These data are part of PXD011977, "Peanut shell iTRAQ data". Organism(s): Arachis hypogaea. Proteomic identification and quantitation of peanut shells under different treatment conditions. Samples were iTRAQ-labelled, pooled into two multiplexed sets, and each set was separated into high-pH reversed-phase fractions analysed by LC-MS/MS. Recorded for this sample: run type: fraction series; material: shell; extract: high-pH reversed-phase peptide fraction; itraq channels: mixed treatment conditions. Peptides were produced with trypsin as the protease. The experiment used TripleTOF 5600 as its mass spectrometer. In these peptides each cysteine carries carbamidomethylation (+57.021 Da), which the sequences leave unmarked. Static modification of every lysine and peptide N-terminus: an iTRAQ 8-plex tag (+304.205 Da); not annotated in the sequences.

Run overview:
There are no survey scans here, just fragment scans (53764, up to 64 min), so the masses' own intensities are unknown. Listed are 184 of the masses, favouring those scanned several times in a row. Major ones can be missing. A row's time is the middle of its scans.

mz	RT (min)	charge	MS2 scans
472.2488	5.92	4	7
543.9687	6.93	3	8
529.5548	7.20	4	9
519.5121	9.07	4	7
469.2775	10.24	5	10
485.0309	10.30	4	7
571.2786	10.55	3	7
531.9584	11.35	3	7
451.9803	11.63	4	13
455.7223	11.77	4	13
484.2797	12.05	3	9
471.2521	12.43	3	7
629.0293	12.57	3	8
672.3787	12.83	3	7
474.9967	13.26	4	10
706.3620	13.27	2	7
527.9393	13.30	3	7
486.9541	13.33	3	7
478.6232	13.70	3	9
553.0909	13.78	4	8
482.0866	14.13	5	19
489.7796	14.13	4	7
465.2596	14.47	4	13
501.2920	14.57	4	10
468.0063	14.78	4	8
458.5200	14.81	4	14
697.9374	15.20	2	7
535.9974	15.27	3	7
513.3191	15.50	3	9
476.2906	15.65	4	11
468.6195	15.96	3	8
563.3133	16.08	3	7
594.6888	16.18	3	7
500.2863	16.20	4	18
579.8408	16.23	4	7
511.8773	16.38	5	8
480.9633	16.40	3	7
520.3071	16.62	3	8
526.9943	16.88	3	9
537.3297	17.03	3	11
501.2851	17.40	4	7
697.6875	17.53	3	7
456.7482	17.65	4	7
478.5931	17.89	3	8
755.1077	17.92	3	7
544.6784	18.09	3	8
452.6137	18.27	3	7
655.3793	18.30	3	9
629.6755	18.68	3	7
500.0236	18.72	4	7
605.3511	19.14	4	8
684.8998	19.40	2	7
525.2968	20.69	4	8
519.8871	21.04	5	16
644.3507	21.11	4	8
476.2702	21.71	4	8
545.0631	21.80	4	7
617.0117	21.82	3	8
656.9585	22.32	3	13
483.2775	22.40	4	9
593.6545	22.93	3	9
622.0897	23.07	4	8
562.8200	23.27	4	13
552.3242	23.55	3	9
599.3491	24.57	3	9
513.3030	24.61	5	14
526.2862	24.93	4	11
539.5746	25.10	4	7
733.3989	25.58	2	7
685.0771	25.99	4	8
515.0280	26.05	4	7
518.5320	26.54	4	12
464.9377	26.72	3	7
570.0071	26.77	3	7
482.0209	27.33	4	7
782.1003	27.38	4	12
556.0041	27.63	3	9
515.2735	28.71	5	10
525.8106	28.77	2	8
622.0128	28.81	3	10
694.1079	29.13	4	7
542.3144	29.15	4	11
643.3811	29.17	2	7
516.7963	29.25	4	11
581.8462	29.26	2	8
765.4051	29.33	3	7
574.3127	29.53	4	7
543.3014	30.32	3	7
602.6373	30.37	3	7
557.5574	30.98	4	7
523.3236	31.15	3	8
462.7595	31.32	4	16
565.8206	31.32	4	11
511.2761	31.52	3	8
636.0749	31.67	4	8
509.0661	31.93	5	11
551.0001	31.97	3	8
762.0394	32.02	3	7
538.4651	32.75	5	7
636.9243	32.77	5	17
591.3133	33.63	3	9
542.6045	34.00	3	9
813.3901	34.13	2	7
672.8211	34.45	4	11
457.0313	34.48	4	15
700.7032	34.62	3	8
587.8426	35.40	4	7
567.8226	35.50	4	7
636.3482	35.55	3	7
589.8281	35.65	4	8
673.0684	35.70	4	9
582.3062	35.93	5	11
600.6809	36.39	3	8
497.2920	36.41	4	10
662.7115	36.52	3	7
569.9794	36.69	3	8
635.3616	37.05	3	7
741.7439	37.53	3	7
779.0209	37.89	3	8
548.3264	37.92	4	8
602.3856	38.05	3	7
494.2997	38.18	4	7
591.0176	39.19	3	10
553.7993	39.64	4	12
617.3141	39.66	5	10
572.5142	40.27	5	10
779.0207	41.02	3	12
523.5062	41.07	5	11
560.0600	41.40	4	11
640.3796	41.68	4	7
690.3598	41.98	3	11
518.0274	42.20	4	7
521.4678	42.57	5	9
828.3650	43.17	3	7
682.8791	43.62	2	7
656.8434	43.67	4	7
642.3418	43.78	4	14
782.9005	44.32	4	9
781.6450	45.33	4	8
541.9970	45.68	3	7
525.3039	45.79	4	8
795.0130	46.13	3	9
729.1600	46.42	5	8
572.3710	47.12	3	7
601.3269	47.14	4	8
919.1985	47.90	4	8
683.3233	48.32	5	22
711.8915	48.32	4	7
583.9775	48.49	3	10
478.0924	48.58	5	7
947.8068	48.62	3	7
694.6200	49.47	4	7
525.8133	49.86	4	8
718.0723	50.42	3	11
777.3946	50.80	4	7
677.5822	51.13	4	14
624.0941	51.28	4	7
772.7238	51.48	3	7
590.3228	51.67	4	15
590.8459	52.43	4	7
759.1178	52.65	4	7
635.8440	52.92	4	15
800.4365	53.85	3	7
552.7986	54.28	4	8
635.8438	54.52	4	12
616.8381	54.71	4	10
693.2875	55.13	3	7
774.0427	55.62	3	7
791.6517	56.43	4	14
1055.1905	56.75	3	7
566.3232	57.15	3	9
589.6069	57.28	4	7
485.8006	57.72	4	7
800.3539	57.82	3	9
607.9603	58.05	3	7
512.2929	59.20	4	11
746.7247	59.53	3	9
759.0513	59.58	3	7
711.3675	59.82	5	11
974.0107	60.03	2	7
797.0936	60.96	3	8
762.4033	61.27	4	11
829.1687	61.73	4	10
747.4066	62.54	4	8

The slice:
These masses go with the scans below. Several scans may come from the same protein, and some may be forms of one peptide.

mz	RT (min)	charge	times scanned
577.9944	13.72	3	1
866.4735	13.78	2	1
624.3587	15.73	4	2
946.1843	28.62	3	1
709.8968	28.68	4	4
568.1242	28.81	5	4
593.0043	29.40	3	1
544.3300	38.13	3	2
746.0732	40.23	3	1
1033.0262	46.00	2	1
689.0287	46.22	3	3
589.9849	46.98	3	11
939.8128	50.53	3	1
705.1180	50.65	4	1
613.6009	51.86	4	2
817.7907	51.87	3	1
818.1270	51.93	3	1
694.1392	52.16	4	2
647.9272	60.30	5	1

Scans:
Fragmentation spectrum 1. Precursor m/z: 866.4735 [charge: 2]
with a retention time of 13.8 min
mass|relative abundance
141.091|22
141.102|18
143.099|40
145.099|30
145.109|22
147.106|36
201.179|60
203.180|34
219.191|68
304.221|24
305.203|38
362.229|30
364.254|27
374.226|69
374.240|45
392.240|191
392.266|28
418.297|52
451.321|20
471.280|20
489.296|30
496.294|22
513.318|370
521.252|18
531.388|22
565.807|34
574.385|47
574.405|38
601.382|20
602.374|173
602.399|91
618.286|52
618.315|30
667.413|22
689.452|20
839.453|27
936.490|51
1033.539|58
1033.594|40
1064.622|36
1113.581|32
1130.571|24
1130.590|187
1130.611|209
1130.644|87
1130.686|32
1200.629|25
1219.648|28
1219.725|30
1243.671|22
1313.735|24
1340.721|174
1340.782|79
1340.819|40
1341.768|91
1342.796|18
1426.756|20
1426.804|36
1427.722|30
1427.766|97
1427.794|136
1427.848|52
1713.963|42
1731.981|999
Peak labels:
- 513.318: y5
- 839.453: y8 +PND
- 936.490: y9 +P
- 1033.539: y10 +P
- 1130.590: y11 +P
- 565.807: y11^2
- 1243.671: y12 +L
- 1340.721: y13 +P
- 392.240: b1 +S
- 489.296: b2 +P
- 602.374: b3 +L
- 1219.648: b9
- 496.294: y5-NH3
- 1113.581: y11-NH3
- 471.280: b2-H2O
- 364.254: a1
- 574.385: a3
- 618.286: internal PPPPND
Interpretation: SPLPPPPNDPVAAR, 99%
Protein: NECAP PHear domain-containing protein (Ahy_A02g009145, A0A445EFZ2)

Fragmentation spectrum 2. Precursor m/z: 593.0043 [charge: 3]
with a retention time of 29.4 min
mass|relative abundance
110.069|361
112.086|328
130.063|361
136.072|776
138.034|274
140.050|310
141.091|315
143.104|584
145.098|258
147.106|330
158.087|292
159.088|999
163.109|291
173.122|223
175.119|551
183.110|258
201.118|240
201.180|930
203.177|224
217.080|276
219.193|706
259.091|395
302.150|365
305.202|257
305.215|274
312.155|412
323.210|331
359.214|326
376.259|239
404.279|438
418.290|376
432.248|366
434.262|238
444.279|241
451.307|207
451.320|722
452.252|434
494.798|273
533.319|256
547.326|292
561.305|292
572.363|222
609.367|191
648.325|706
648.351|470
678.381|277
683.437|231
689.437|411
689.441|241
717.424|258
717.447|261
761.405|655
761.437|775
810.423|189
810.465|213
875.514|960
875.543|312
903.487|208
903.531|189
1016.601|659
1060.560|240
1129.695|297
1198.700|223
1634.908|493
Peak labels:
- 175.119: y1 +R
- 432.248: y4 +LSG
- 561.305: y5 +E
- 648.325: y6 +S
- 761.405: y7 +L
- 1060.560: y9 +WL
- 717.424: b3 +RQQ
- 359.214: b3^2
- 903.487: b4 +W
- 452.252: b4^2
- 1016.601: b5 +L
- 1129.695: b6 +L
- 302.150: y3-NH3
- 1198.700: b7-H2O
- 689.437: a3
- 112.086: imm. R-NH3
- 159.088: imm. W
Interpretation: RQQWLLSELSGR, 99%
Protein: phosphoenolpyruvate carboxylase (PEPC3, C9W979)

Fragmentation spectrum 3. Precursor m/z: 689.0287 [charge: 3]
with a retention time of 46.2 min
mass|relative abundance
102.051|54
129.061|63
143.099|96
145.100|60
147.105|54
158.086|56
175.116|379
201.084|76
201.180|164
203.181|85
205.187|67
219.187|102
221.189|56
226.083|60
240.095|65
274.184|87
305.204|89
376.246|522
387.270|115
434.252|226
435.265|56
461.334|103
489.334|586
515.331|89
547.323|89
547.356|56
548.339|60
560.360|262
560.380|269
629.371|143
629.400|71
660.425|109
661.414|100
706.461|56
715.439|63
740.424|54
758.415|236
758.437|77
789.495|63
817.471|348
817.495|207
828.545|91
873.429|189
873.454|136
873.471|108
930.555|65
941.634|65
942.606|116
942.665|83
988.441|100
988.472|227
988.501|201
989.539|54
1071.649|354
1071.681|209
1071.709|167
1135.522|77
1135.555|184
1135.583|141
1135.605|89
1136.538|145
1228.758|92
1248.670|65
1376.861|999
Peak labels:
- 175.116: y1 +R
- 274.184: y2 +V
- 387.270: y3 +L
- 515.331: y4 +Q
- 629.371: y5 +N
- 758.415: y6 +E
- 873.454: y7 +D
- 988.472: y8 +D
- 1135.522: y9 +F
- 376.246: b1 +A
- 489.334: b2 +L
- 560.380: b3 +A
- 817.471: b5 +EQ
- 930.555: b6 +L
- 461.334: a2
Interpretation: ALAEQLFDDENQLVR, 99%
Protein: Chaperone protein ClpB1 (Ahy_A01g000191, A0A445EJN5)

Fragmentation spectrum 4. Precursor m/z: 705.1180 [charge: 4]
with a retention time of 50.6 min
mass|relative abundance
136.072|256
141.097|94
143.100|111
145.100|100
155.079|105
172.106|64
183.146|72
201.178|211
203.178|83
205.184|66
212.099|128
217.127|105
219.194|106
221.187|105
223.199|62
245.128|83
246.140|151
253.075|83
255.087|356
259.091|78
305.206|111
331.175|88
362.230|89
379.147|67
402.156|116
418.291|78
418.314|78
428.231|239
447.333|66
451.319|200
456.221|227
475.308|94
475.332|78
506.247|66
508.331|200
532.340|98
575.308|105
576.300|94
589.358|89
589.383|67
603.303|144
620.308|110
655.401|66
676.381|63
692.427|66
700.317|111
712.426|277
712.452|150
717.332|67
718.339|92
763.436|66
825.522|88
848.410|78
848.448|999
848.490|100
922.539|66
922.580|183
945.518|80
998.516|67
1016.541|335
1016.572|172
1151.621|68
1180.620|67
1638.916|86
Peak labels:
- 451.319: y1 +K
- 508.331: y2 +G
- 655.401: y3 +F
- 712.426: y4 +G
- 825.522: y5 +L
- 922.580: y6 +P
- 1638.916: y13
- 362.230: b1 +G
- 532.340: b3 +LG
- 589.358: b4 +G
- 676.381: b5 +S
- 848.448: b7 +GD
- 1016.541: b9 +PA
- 998.516: b9-H2O
- 456.221: internal PGGPF
Interpretation: GLGGSGDPAYPGGPFFNPLGFGK, 99%
Protein: Chlorophyll a-b binding protein, chloroplastic (Ahy_A07g031002, A0A445C2K4)

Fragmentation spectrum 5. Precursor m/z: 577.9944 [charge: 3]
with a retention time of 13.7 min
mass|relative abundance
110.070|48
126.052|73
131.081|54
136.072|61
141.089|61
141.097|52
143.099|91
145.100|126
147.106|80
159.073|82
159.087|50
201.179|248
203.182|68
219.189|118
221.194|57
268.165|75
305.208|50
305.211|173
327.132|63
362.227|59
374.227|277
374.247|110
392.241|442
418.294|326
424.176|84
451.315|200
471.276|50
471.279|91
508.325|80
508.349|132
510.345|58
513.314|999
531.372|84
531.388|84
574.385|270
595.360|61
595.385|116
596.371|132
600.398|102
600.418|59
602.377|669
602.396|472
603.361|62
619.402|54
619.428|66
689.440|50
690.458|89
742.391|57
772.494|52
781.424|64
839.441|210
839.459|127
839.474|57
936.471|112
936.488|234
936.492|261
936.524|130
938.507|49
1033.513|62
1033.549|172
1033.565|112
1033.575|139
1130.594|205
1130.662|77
Same neutral mass as scan 1, in a different charge state and at about the same time. Recurring here: scan 1's b1, b3, y5, y8, y9, y10 and y11.
Peak labels:
- 513.314: y5
- 742.391: y7 +ND
- 839.441: y8 +P
- 936.488: y9 +P
- 1033.549: y10 +P
- 1130.594: y11 +P
- 392.241: b1 +S
- 602.377: b3 +PL
- 471.279: b2-H2O
- 574.385: a3
- 268.165: internal PVA
- 327.132: internal PND
- 305.211: whole tag
Interpretation: SPLPPPPNDPVAAR, 99%
Protein: NECAP PHear domain-containing protein (Ahy_A02g009145, A0A445EFZ2)

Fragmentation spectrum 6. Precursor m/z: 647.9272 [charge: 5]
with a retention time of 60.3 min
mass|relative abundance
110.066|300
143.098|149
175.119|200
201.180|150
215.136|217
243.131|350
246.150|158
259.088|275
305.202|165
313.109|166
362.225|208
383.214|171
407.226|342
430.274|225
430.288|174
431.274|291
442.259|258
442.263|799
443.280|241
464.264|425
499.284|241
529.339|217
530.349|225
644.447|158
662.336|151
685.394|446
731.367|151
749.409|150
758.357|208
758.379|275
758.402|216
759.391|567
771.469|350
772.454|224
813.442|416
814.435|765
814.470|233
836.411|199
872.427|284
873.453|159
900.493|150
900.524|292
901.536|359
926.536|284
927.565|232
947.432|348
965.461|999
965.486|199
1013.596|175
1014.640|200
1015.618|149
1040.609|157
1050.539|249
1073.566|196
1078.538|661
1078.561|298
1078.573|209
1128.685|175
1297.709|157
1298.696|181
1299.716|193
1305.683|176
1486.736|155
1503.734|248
Peak labels:
- 175.119: y1 +R
- 383.214: y3 +HA
- 758.379: y6 +PFM
- 872.427: y7 +N
- 499.284: b2 +GH
- 836.411: b5 +SYS
- 965.461: b6 +E
- 1078.538: b7 +I
- 1305.683: b9 +IN
- 731.367: b4-H2O
- 1503.734: b11-H2O
- 1486.736: b24-H2O^2
Interpretation: GHSYSEIINESVIESVDSLNPFMHAR, 90%
Protein: Ketol-acid reductoisomerase, chloroplastic (Ahy_B03g066672, A0A445A4W1)
Likely co-fragmented peptide: HLEELLEELVAIAR, 3+, precursor 647.04. Ions: y4 430.274, y7 771.469, b4 813.442, y9 1013.596

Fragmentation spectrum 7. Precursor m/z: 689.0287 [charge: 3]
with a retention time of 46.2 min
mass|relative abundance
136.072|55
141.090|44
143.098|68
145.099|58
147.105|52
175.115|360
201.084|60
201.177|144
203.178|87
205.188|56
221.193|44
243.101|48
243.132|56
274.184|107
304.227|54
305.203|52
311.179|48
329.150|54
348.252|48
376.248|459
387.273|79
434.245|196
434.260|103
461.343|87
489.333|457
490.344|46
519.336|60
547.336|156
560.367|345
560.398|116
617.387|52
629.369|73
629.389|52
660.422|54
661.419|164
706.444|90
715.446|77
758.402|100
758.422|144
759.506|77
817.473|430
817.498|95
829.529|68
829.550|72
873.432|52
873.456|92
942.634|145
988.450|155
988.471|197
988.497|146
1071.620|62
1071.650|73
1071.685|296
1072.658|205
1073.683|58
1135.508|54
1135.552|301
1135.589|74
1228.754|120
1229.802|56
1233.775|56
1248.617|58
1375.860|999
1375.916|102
The same precursor as scan 3 and at about the same time. The peaks in common include that scan's b2, b3, b5, y2, y3, y5, y6 and y8.
Peak labels:
- 274.184: y2 +VR
- 387.273: y3 +L
- 629.369: y5 +NQ
- 758.422: y6 +E
- 873.432: y7 +D
- 988.471: y8 +D
- 1135.552: y9 +F
- 1248.617: y10 +L
- 376.248: b1 +A
- 489.333: b2 +L
- 560.367: b3 +A
- 817.473: b5 +EQ
- 348.252: a1
- 461.343: a2
Interpretation: ALAEQLFDDENQLVR, 99%
Protein: Chaperone protein ClpB1 (Ahy_A01g000191, A0A445EJN5)

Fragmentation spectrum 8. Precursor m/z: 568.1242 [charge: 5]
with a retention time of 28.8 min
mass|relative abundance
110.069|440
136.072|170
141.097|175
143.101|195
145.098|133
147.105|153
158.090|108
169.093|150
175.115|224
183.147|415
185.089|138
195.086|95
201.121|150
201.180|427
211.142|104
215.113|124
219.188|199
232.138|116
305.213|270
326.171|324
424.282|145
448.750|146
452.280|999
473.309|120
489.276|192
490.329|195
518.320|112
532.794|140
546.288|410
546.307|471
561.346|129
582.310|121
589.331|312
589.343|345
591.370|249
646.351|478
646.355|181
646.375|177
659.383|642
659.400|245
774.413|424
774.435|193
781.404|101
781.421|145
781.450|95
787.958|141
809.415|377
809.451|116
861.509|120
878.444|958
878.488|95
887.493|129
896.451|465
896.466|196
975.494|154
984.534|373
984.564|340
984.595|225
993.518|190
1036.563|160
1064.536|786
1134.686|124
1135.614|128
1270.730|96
Peak labels:
- 232.138: y2 +GR
- 489.276: y5 +GSL
- 546.307: y6 +G
- 659.383: y7 +L
- 774.413: y8 +D
- 887.493: y9 +I
- 984.534: y10 +P
- 787.958: y13^2 +TGK
- 452.280: b1 +F
- 589.343: b2 +H
- 646.355: b3 +G
- 809.415: b4 +Y
- 896.451: b5 +S
- 993.518: b6 +P
- 1064.536: b7 +A
- 582.310: b8^2 +V
- 158.090: y1-NH3
- 215.113: y2-NH3
- 878.444: b5-H2O
- 975.494: b6-H2O
- 424.282: a1
- 561.346: a2
- 183.147: internal PI-CO
- 185.089: internal SP
- 195.086: internal HG
- 201.121: internal VT
- 211.142: internal PI
- 326.171: internal PID
- 490.329: internal GK
- 591.370: internal TGK
- 110.069: imm. H
- 305.213: whole tag
Interpretation: FHGYSPAVVTGKPIDLGGSLGR, 99%
Protein: Glutamate dehydrogenase (Ahy_A06g029260, A0A445CSV5)

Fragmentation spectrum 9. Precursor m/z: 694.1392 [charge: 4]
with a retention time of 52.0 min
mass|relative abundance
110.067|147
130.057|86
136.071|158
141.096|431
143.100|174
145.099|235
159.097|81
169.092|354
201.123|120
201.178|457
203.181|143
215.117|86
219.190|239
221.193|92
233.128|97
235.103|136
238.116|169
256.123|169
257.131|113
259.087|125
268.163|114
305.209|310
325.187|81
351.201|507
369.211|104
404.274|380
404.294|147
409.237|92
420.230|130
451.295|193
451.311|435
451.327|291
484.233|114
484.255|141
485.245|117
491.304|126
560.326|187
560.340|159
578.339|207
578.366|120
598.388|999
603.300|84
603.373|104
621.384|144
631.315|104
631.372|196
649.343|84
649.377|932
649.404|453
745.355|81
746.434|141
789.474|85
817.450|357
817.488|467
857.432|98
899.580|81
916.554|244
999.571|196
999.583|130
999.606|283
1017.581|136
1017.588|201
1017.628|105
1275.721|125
Peak labels:
- 451.311: y1 +K
- 598.388: y2 +F
- 404.274: b1 +V
- 491.304: b2 +S
- 578.339: b3 +S
- 649.377: b4 +A
- 746.434: b5 +P
- 817.488: b6 +A
- 916.554: b7 +V
- 1017.588: b8 +T
- 560.340: b3-H2O
- 631.372: b4-H2O
- 999.583: b8-H2O
- 621.384: a4
- 789.474: a6
- 268.163: internal PAV
- 369.211: internal PAVT
- 305.209: whole tag
Interpretation: VSSAPAVTLPASLDFNTSIFK, 99%
Protein: Ketol-acid reductoisomerase, chloroplastic (Ahy_B03g066672, A0A445A4W1)

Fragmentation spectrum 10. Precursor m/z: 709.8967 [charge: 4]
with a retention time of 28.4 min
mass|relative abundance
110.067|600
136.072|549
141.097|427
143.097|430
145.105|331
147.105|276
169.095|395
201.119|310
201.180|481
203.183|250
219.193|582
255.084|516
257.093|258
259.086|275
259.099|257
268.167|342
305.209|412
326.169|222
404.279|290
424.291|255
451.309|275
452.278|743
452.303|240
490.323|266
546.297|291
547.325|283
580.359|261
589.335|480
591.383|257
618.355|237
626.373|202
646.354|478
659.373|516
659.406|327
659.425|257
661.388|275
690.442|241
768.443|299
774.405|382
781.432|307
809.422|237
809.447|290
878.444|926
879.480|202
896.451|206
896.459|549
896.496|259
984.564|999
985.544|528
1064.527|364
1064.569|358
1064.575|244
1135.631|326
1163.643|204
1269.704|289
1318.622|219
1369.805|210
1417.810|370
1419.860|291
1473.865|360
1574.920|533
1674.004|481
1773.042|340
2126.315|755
The same neutral mass as scan 8, in a different charge state and at about the same time. The peaks in common include that scan's b2, b3, b4, b5, b7, y6, y7 and y8.
Peak labels:
- 546.297: y6
- 659.373: y7 +L
- 774.405: y8 +D
- 984.564: y10 +PI
- 1473.865: y12 +GK
- 1574.920: y13 +T
- 1674.004: y14 +V
- 1773.042: y15 +V
- 452.278: b1 +F
- 589.335: b2 +H
- 646.354: b3 +G
- 809.422: b4 +Y
- 896.459: b5 +S
- 1064.527: b7 +PA
- 618.355: b12^3
- 878.444: b5-H2O
- 424.291: a1
- 781.432: a4
- 326.169: internal PID
- 690.442: internal VTGK
Interpretation: FHGYSPAVVTGKPIDLGGSLGR, 99%
Protein: Glutamate dehydrogenase (Ahy_A06g029260, A0A445CSV5)

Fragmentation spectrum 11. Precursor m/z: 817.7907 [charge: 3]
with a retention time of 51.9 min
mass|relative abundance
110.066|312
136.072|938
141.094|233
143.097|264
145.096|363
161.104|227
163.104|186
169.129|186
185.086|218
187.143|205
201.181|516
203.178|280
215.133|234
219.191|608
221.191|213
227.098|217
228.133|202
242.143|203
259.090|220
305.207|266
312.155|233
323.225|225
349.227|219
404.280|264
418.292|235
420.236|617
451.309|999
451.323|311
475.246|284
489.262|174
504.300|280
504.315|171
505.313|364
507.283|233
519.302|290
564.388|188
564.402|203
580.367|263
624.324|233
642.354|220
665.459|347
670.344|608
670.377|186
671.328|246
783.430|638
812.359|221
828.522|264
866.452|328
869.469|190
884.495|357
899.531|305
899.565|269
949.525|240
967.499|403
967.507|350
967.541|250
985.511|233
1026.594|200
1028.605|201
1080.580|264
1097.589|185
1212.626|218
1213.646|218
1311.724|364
Peak labels:
- 451.323: y1 +K
- 564.402: y2 +L
- 665.459: y3 +T
- 828.522: y4 +Y
- 899.565: y5 +A
- 420.236: b1 +D
- 507.283: b2 +S
- 670.344: b3 +Y
- 783.430: b4 +I
- 985.511: b6 +TT
- 1212.626: b8 +LN
- 1311.724: b9 +V
- 505.313: y6-H2O^2
- 489.262: b2-H2O
- 866.452: b5-H2O
- 967.507: b6-H2O
- 1080.580: b7-H2O
- 642.354: a3
Interpretation: DSYITTLNVLQAYTLK, 99%
Protein: phosphoenolpyruvate carboxylase (PEPC3, C9W979)

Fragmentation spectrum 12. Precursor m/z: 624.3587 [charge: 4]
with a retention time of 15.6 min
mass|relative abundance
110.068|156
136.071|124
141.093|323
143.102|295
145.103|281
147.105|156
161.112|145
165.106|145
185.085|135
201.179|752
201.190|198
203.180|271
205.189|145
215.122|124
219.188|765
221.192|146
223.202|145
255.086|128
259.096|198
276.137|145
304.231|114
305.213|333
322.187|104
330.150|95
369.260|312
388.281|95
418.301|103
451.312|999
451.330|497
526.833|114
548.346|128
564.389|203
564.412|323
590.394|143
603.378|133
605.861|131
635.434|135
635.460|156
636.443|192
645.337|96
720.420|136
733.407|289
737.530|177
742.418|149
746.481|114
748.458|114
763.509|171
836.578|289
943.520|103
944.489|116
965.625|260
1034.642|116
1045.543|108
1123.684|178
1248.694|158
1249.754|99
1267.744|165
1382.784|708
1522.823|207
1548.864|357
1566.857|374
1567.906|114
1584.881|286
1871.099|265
Peak labels:
- 451.312: y1 +K
- 564.412: y2 +L
- 635.434: y3 +A
- 763.509: y4 +Q
- 369.260: b1^2 +K
- 836.578: b2 +V
- 965.625: b3 +E
- 526.833: b4^2 +S
- 1123.684: b5 +A
- 605.861: b6^2 +S
- 1267.744: b7 +G
- 1382.784: b8 +D
- 742.418: b9^2 +T
- 1584.881: b10 +T
- 746.481: y4-NH3
- 1034.642: b4-H2O
- 1249.754: b7-H2O
- 733.407: b9-H2O^2
- 1566.857: b10-H2O
- 305.213: whole tag
Interpretation: KVESASGDTTFQALK, 99%
Protein: Chaperone protein ClpB1 (Ahy_A01g000191, A0A445EJN5)

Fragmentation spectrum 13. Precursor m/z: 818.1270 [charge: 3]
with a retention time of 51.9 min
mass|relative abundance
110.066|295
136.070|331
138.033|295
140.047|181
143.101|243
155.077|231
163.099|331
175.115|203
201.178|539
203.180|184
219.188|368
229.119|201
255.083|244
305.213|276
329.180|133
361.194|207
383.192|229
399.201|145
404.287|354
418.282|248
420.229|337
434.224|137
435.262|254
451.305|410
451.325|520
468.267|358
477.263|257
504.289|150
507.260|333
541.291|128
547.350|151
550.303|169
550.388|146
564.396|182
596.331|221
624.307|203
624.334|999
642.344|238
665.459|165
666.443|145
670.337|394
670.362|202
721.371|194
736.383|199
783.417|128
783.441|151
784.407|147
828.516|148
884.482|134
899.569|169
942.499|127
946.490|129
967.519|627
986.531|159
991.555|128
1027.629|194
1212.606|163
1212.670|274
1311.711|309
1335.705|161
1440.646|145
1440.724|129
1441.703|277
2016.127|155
Peak labels:
- 451.325: y1 +K
- 564.396: y2 +L
- 665.459: y3 +T
- 828.516: y4 +Y
- 1027.629: y6 +QA
- 670.337: b3 +DSY
- 783.417: b4 +I
- 884.482: b5 +T
- 1311.711: b9
- 967.519: b6-H2O
- 642.344: a3
- 305.213: whole tag
Interpretation: DSYITTLNVLQAYTLK as its M+1 isotope, 95%
Protein: phosphoenolpyruvate carboxylase (PEPC3, C9W979)

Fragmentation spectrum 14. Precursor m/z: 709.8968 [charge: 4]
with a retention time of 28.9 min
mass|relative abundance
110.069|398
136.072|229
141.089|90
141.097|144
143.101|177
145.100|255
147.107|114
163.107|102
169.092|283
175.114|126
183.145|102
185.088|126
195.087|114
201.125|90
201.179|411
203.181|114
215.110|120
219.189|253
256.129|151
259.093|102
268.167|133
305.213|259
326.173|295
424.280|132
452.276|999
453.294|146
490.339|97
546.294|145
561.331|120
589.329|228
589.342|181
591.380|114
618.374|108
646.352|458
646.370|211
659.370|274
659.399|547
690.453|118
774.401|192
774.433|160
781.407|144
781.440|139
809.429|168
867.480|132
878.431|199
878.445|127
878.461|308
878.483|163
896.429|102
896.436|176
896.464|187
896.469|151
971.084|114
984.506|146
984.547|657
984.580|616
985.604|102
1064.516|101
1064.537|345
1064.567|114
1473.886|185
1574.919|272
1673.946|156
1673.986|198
Same precursor as scan 10. Recurring here: that scan's b7, y6, y7, y8, y10, y12, y13 and y14.
Peak labels:
- 546.294: y6
- 659.370: y7 +L
- 774.401: y8 +D
- 984.547: y10 +PI
- 1473.886: y12 +GK
- 1574.919: y13 +T
- 1673.986: y14 +V
- 971.084: y17^2 +PAV
- 452.276: b1 +F
- 589.342: b2 +H
- 646.370: b3 +G
- 809.429: b4 +Y
- 896.464: b5 +S
- 1064.537: b7 +PA
- 215.110: y2-NH3
- 878.445: b5-H2O
- 424.280: a1
- 618.374: a3
- 256.129: internal SPA
- 268.167: internal PAV
- 326.173: internal PID
- 591.380: internal TGK
- 110.069: imm. H
- 305.213: whole tag
Interpretation: FHGYSPAVVTGKPIDLGGSLGR, 99%
Protein: Glutamate dehydrogenase (Ahy_A06g029260, A0A445CSV5)

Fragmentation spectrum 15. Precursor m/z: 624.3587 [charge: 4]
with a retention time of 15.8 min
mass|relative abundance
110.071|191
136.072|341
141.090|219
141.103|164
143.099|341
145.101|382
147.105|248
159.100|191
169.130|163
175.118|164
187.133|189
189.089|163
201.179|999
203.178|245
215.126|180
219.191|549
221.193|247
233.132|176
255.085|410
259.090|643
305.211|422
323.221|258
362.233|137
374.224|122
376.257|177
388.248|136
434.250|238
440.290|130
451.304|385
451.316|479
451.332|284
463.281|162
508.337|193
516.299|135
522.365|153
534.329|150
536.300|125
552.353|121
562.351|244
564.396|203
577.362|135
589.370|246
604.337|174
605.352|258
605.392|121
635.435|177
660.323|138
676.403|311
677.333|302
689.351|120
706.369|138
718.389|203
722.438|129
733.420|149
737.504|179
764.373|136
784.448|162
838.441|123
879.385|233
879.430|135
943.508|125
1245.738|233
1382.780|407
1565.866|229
The same precursor as scan 12 and at about the same time. The peaks in common include that scan's b8, y1 and y3.
Peak labels:
- 451.316: y1 +K
- 564.396: y2 +L
- 635.435: y3 +A
- 737.504: b1 +K
- 562.351: b5^2
- 1382.780: b8 +SGD
- 605.352: y8-H2O^2
- 733.420: b9-H2O^2
- 305.211: whole tag
Interpretation: KVESASGDTTFQALK, 90%
Protein: Chaperone protein ClpB1 (Ahy_A01g000191, A0A445EJN5)

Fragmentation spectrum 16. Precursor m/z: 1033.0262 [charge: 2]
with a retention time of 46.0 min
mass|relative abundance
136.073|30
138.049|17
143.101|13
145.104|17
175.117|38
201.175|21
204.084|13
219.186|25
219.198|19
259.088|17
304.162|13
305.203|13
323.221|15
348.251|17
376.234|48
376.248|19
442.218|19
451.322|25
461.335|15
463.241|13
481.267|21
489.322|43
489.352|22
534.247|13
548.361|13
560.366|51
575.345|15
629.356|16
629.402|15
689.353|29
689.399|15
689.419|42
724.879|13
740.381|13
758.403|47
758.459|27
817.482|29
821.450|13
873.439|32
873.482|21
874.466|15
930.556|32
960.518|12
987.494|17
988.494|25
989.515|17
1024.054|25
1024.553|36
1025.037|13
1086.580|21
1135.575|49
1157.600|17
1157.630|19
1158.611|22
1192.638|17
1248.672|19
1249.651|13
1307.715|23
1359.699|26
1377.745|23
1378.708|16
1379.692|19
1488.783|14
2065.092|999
The same neutral mass as scan 3, in a different charge state and at about the same time. The peaks in common include scan 3's b1, b2, b3, b5, b6, y1, y6 and y7.
Peak labels:
- 175.117: y1 +R
- 758.403: y6
- 873.439: y7 +D
- 376.248: b1 +A
- 489.322: b2 +L
- 560.366: b3 +A
- 689.419: b4 +E
- 817.482: b5 +Q
- 930.556: b6 +L
- 1192.638: b8 +FD
- 348.251: a1
- 461.335: a2
- 1024.054: parent-H2O^2
- 1024.553: parent-NH3^2
Interpretation: ALAEQLFDDENQLVR, 99%
Protein: Chaperone protein ClpB1 (Ahy_A01g000191, A0A445EJN5)

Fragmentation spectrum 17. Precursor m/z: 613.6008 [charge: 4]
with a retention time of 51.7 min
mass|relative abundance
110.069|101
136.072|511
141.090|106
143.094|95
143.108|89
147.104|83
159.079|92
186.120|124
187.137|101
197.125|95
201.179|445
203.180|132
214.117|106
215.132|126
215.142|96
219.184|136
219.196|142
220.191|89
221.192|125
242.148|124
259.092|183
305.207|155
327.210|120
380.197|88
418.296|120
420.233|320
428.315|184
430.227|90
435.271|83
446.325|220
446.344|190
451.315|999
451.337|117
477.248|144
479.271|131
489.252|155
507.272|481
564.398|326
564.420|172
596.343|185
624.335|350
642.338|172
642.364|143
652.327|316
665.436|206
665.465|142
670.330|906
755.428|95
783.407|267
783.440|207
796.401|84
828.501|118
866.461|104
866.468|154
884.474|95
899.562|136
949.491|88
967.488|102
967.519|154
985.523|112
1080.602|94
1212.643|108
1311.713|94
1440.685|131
Same neutral mass as scan 11, in a different charge state and at about the same time. Recurring here: scan 11's b2, b3, b6, b8, b9, y1, y2 and y5.
Peak labels:
- 451.315: y1 +K
- 564.398: y2 +L
- 828.501: y4 +YT
- 899.562: y5 +A
- 420.233: b1 +D
- 507.272: b2 +S
- 670.330: b3 +Y
- 783.407: b4 +I
- 884.474: b5 +T
- 985.523: b6 +T
- 1212.643: b8 +LN
- 1311.713: b9 +V
- 489.252: b2-H2O
- 652.327: b3-H2O
- 866.461: b5-H2O
- 967.488: b6-H2O
- 1080.602: b7-H2O
- 479.271: a2
- 642.338: a3
- 755.428: a4
- 214.117: internal NV
- 242.148: internal LQ
- 430.227: internal TTLN
Interpretation: DSYITTLNVLQAYTLK, 99%
Protein: phosphoenolpyruvate carboxylase (PEPC3, C9W979)

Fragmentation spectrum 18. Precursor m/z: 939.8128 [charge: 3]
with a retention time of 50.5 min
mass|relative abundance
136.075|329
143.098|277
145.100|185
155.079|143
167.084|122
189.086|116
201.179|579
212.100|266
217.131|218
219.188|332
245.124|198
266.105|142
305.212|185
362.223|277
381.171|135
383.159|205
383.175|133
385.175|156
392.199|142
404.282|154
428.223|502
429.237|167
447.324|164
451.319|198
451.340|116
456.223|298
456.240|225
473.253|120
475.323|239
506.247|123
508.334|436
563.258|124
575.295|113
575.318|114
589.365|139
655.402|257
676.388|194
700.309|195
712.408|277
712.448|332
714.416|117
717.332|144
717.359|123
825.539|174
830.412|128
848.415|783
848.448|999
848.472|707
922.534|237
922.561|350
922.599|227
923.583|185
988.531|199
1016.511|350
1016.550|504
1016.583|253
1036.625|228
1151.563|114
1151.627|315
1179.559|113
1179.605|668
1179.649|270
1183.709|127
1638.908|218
Same neutral mass as scan 4, in a different charge state and at about the same time. Recurring here: scan 4's b5, b7, b9, y1, y2, y3, y6 and y13.
Peak labels:
- 451.319: y1 +K
- 508.334: y2 +G
- 655.402: y3 +F
- 712.448: y4 +G
- 922.561: y6 +PL
- 1036.625: y7 +N
- 1183.709: y8 +F
- 714.416: y10^2 +PF
- 1638.908: y13 +PGG
- 475.323: b2 +GL
- 589.365: b4 +GG
- 676.388: b5 +S
- 848.448: b7 +GD
- 1016.550: b9 +PA
- 1179.605: b10 +Y
- 447.324: a2
- 392.199: internal PFF
- 506.247: internal PFFN
- 136.075: imm. Y
- 305.212: whole tag
Interpretation: GLGGSGDPAYPGGPFFNPLGFGK, 99%
Protein: Chlorophyll a-b binding protein, chloroplastic (Ahy_A07g031002, A0A445C2K4)

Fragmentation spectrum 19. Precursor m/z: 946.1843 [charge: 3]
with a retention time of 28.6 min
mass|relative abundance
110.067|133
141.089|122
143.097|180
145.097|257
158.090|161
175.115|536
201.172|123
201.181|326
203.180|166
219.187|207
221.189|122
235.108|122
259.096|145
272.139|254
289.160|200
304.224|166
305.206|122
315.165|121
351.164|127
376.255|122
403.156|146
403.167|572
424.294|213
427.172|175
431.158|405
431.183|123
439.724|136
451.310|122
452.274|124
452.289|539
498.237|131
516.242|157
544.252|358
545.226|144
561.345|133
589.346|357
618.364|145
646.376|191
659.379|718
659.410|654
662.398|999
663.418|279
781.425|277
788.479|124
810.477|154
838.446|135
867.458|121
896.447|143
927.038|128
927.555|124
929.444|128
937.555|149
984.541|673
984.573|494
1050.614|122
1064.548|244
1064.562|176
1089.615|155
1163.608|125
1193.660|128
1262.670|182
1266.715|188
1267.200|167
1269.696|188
The same neutral mass as scan 10, in a different charge state and at about the same time. Shared peaks include that scan's b1, b2, b5, b7 and y7.
Peak labels:
- 175.115: y1 +R
- 659.379: y7
- 984.541: y10 +PID
- 452.274: b1 +F
- 589.346: b2 +H
- 896.447: b5 +GYS
- 1064.548: b7 +PA
- 1163.608: b8 +V
- 1262.670: b9 +V
- 927.038: b12^2 +TGK
- 1089.615: b15^2 +PID
- 158.090: y1-NH3
- 439.724: b5-H2O^2
- 424.294: a1
- 561.345: a2
- 618.364: a3
- 315.165: internal LGGS
Interpretation: FHGYSPAVVTGKPIDLGGSLGR, 90%
Protein: Glutamate dehydrogenase (Ahy_A06g029260, A0A445CSV5)

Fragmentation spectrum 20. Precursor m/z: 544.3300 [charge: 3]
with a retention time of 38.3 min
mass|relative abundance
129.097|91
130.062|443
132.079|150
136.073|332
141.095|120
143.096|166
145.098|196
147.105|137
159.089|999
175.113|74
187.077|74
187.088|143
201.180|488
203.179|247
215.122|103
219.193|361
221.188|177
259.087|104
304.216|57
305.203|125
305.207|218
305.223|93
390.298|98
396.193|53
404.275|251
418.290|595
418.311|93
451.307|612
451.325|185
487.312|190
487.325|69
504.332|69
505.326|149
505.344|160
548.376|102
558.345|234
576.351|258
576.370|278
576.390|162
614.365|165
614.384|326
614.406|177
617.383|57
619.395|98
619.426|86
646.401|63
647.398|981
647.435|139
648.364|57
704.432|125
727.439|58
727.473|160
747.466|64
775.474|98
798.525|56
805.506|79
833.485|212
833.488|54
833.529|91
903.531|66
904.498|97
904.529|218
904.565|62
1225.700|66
Peak labels:
- 451.325: y1 +K
- 614.384: y2 +Y
- 727.473: y3 +L
- 418.290: b1 +L
- 505.326: b2 +S
- 576.370: b3 +A
- 647.398: b4 +A
- 833.485: b5 +W
- 904.529: b6 +A
- 487.312: b2-H2O
- 558.345: b3-H2O
- 390.298: a1
- 548.376: a3
- 136.073: imm. Y
- 159.089: imm. W
Interpretation: LSAAWALYK, 99%
Protein: phosphoenolpyruvate carboxylase (PEPC3, C9W979)

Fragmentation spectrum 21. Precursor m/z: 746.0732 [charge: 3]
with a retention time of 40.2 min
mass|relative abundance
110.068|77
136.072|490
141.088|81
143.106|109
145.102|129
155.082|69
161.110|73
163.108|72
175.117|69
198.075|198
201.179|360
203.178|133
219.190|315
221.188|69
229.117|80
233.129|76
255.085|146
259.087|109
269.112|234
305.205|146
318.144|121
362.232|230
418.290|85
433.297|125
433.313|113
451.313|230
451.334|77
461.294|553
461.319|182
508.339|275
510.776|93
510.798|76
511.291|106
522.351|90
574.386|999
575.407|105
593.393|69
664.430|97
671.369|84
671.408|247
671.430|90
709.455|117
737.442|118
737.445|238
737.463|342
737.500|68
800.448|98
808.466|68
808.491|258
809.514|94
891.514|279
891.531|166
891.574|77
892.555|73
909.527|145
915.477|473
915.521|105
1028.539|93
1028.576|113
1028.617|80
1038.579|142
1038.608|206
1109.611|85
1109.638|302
Peak labels:
- 451.313: y1 +K
- 508.339: y2 +G
- 671.408: y3 +Y
- 800.448: y4 +E
- 915.477: y5 +N(deam)
- 1028.539: y6 +L
- 362.232: b1 +G
- 461.294: b2 +V
- 574.386: b3 +L
- 737.445: b4 +Y
- 808.491: b5 +A
- 909.527: b6 +T
- 1038.579: b7 +E
- 1109.611: b8 +A
- 891.531: b6-H2O
- 433.313: a2
- 709.455: a4
- 229.117: internal LN(deam)
Interpretation: GVLYATEAVLN(deam)EYGK, 98%
Protein: Glutamate dehydrogenase (Ahy_A06g029260, A0A445CSV5)

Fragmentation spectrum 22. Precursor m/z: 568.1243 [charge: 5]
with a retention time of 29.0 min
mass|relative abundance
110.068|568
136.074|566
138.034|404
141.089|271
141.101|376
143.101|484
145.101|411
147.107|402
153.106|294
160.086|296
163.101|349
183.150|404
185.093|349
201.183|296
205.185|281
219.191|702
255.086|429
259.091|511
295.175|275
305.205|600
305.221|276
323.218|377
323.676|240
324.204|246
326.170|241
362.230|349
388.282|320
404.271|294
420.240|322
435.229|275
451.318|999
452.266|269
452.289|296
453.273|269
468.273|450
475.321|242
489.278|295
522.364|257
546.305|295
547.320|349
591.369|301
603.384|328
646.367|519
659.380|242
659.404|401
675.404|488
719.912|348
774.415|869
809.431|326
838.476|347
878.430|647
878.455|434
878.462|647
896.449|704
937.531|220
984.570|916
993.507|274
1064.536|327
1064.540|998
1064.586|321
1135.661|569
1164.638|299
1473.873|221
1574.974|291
Same precursor as scan 8 and at about the same time. The peaks in common include that scan's b4, b5, b6, b7, y5, y6, y7 and y8.
Peak labels:
- 489.278: y5
- 546.305: y6 +G
- 659.380: y7 +L
- 774.415: y8 +D
- 1473.873: y12
- 452.289: b1 +F
- 295.175: b2^2 +H
- 646.367: b3 +G
- 809.431: b4 +Y
- 896.449: b5 +S
- 993.507: b6 +P
- 1064.540: b7 +A
- 878.455: b5-H2O
- 326.170: internal PID
- 136.074: imm. Y
Interpretation: FHGYSPAVVTGKPIDLGGSLGR, 99%
Protein: Glutamate dehydrogenase (Ahy_A06g029260, A0A445CSV5)

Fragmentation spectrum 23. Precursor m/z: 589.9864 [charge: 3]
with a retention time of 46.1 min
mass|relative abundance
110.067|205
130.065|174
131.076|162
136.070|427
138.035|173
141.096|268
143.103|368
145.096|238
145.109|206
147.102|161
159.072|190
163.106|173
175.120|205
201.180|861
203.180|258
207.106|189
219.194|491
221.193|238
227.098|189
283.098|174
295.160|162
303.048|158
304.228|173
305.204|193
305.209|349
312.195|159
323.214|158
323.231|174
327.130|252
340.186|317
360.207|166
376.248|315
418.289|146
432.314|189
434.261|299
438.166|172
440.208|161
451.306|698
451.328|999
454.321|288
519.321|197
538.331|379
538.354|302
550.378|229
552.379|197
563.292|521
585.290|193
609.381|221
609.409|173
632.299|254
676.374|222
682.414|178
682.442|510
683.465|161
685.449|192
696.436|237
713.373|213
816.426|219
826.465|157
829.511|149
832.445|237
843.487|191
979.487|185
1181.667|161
Peak labels:
- 175.120: y1 +R
- 632.299: y5
- 816.426: y7 +AL
- 979.487: y8 +Y
- 434.261: b1 +E
- 563.292: b2 +E
- 676.374: b3 +L
Interpretation: EELLYALQEAER, 90%
Protein: Chaperone protein ClpB1 (Ahy_A01g000191, A0A445EJN5)

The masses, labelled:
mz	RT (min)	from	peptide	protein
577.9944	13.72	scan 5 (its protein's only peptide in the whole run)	SPLPPPPNDPVAAR	NECAP PHear domain-containing protein (A0A445EFZ2) (rests on one peptide)
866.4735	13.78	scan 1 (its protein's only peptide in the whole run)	SPLPPPPNDPVAAR	NECAP PHear domain-containing protein (A0A445EFZ2) (rests on one peptide)
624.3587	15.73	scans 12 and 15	KVESASGDTTFQALK	Chaperone protein ClpB1 (A0A445EJN5)
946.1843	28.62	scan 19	FHGYSPAVVTGKPIDLGGSLGR	Glutamate dehydrogenase (A0A445CSV5)
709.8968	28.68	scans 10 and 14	FHGYSPAVVTGKPIDLGGSLGR	Glutamate dehydrogenase (A0A445CSV5)
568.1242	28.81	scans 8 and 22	FHGYSPAVVTGKPIDLGGSLGR	Glutamate dehydrogenase (A0A445CSV5)
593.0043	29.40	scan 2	RQQWLLSELSGR	PEPC3
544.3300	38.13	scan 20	LSAAWALYK	PEPC3
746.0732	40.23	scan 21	GVLYATEAVLN(deam)EYGK	Glutamate dehydrogenase (A0A445CSV5)
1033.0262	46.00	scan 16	ALAEQLFDDENQLVR	Chaperone protein ClpB1 (A0A445EJN5)
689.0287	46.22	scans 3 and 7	ALAEQLFDDENQLVR	Chaperone protein ClpB1 (A0A445EJN5)
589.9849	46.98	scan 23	EELLYALQEAER	Chaperone protein ClpB1 (A0A445EJN5)
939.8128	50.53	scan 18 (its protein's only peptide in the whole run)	GLGGSGDPAYPGGPFFNPLGFGK	Chlorophyll a-b binding protein, chloroplastic (A0A445C2K4) (rests on one peptide)
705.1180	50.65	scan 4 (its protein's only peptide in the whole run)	GLGGSGDPAYPGGPFFNPLGFGK	Chlorophyll a-b binding protein, chloroplastic (A0A445C2K4) (rests on one peptide)
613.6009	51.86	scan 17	DSYITTLNVLQAYTLK	PEPC3
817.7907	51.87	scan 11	DSYITTLNVLQAYTLK	PEPC3
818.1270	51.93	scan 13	DSYITTLNVLQAYTLK as its M+1 isotope	PEPC3
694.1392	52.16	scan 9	VSSAPAVTLPASLDFNTSIFK	Ketol-acid reductoisomerase, chloroplastic (A0A445A4W1)
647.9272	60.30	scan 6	GHSYSEIINESVIESVDSLNPFMHAR	Ketol-acid reductoisomerase, chloroplastic (A0A445A4W1)

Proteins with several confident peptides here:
- Scans 2, 11, 13, 17 and 20: 3 peptides of phosphoenolpyruvate carboxylase (PEPC3, C9W979). These scans cover residues 481-492, 606-614 and 890-905 of its 966 residues.
- Scans 3, 7, 12, 15, 16 and 23: 3 peptides of Chaperone protein ClpB1 (Ahy_A01g000191, A0A445EJN5). These scans cover residues 151-165, 481-492 and 617-631 of its 910 residues.
- Scans 6 and 9: 2 peptides of Ketol-acid reductoisomerase, chloroplastic (Ahy_B03g066672, A0A445A4W1). These scans cover residues 58-78 and 467-492 of its 581 residues.
- Scans 8, 10, 14, 19, 21 and 22: 2 peptides of Glutamate dehydrogenase (Ahy_A06g029260, A0A445CSV5). These scans cover residues 160-181 and 188-202 of its 411 residues.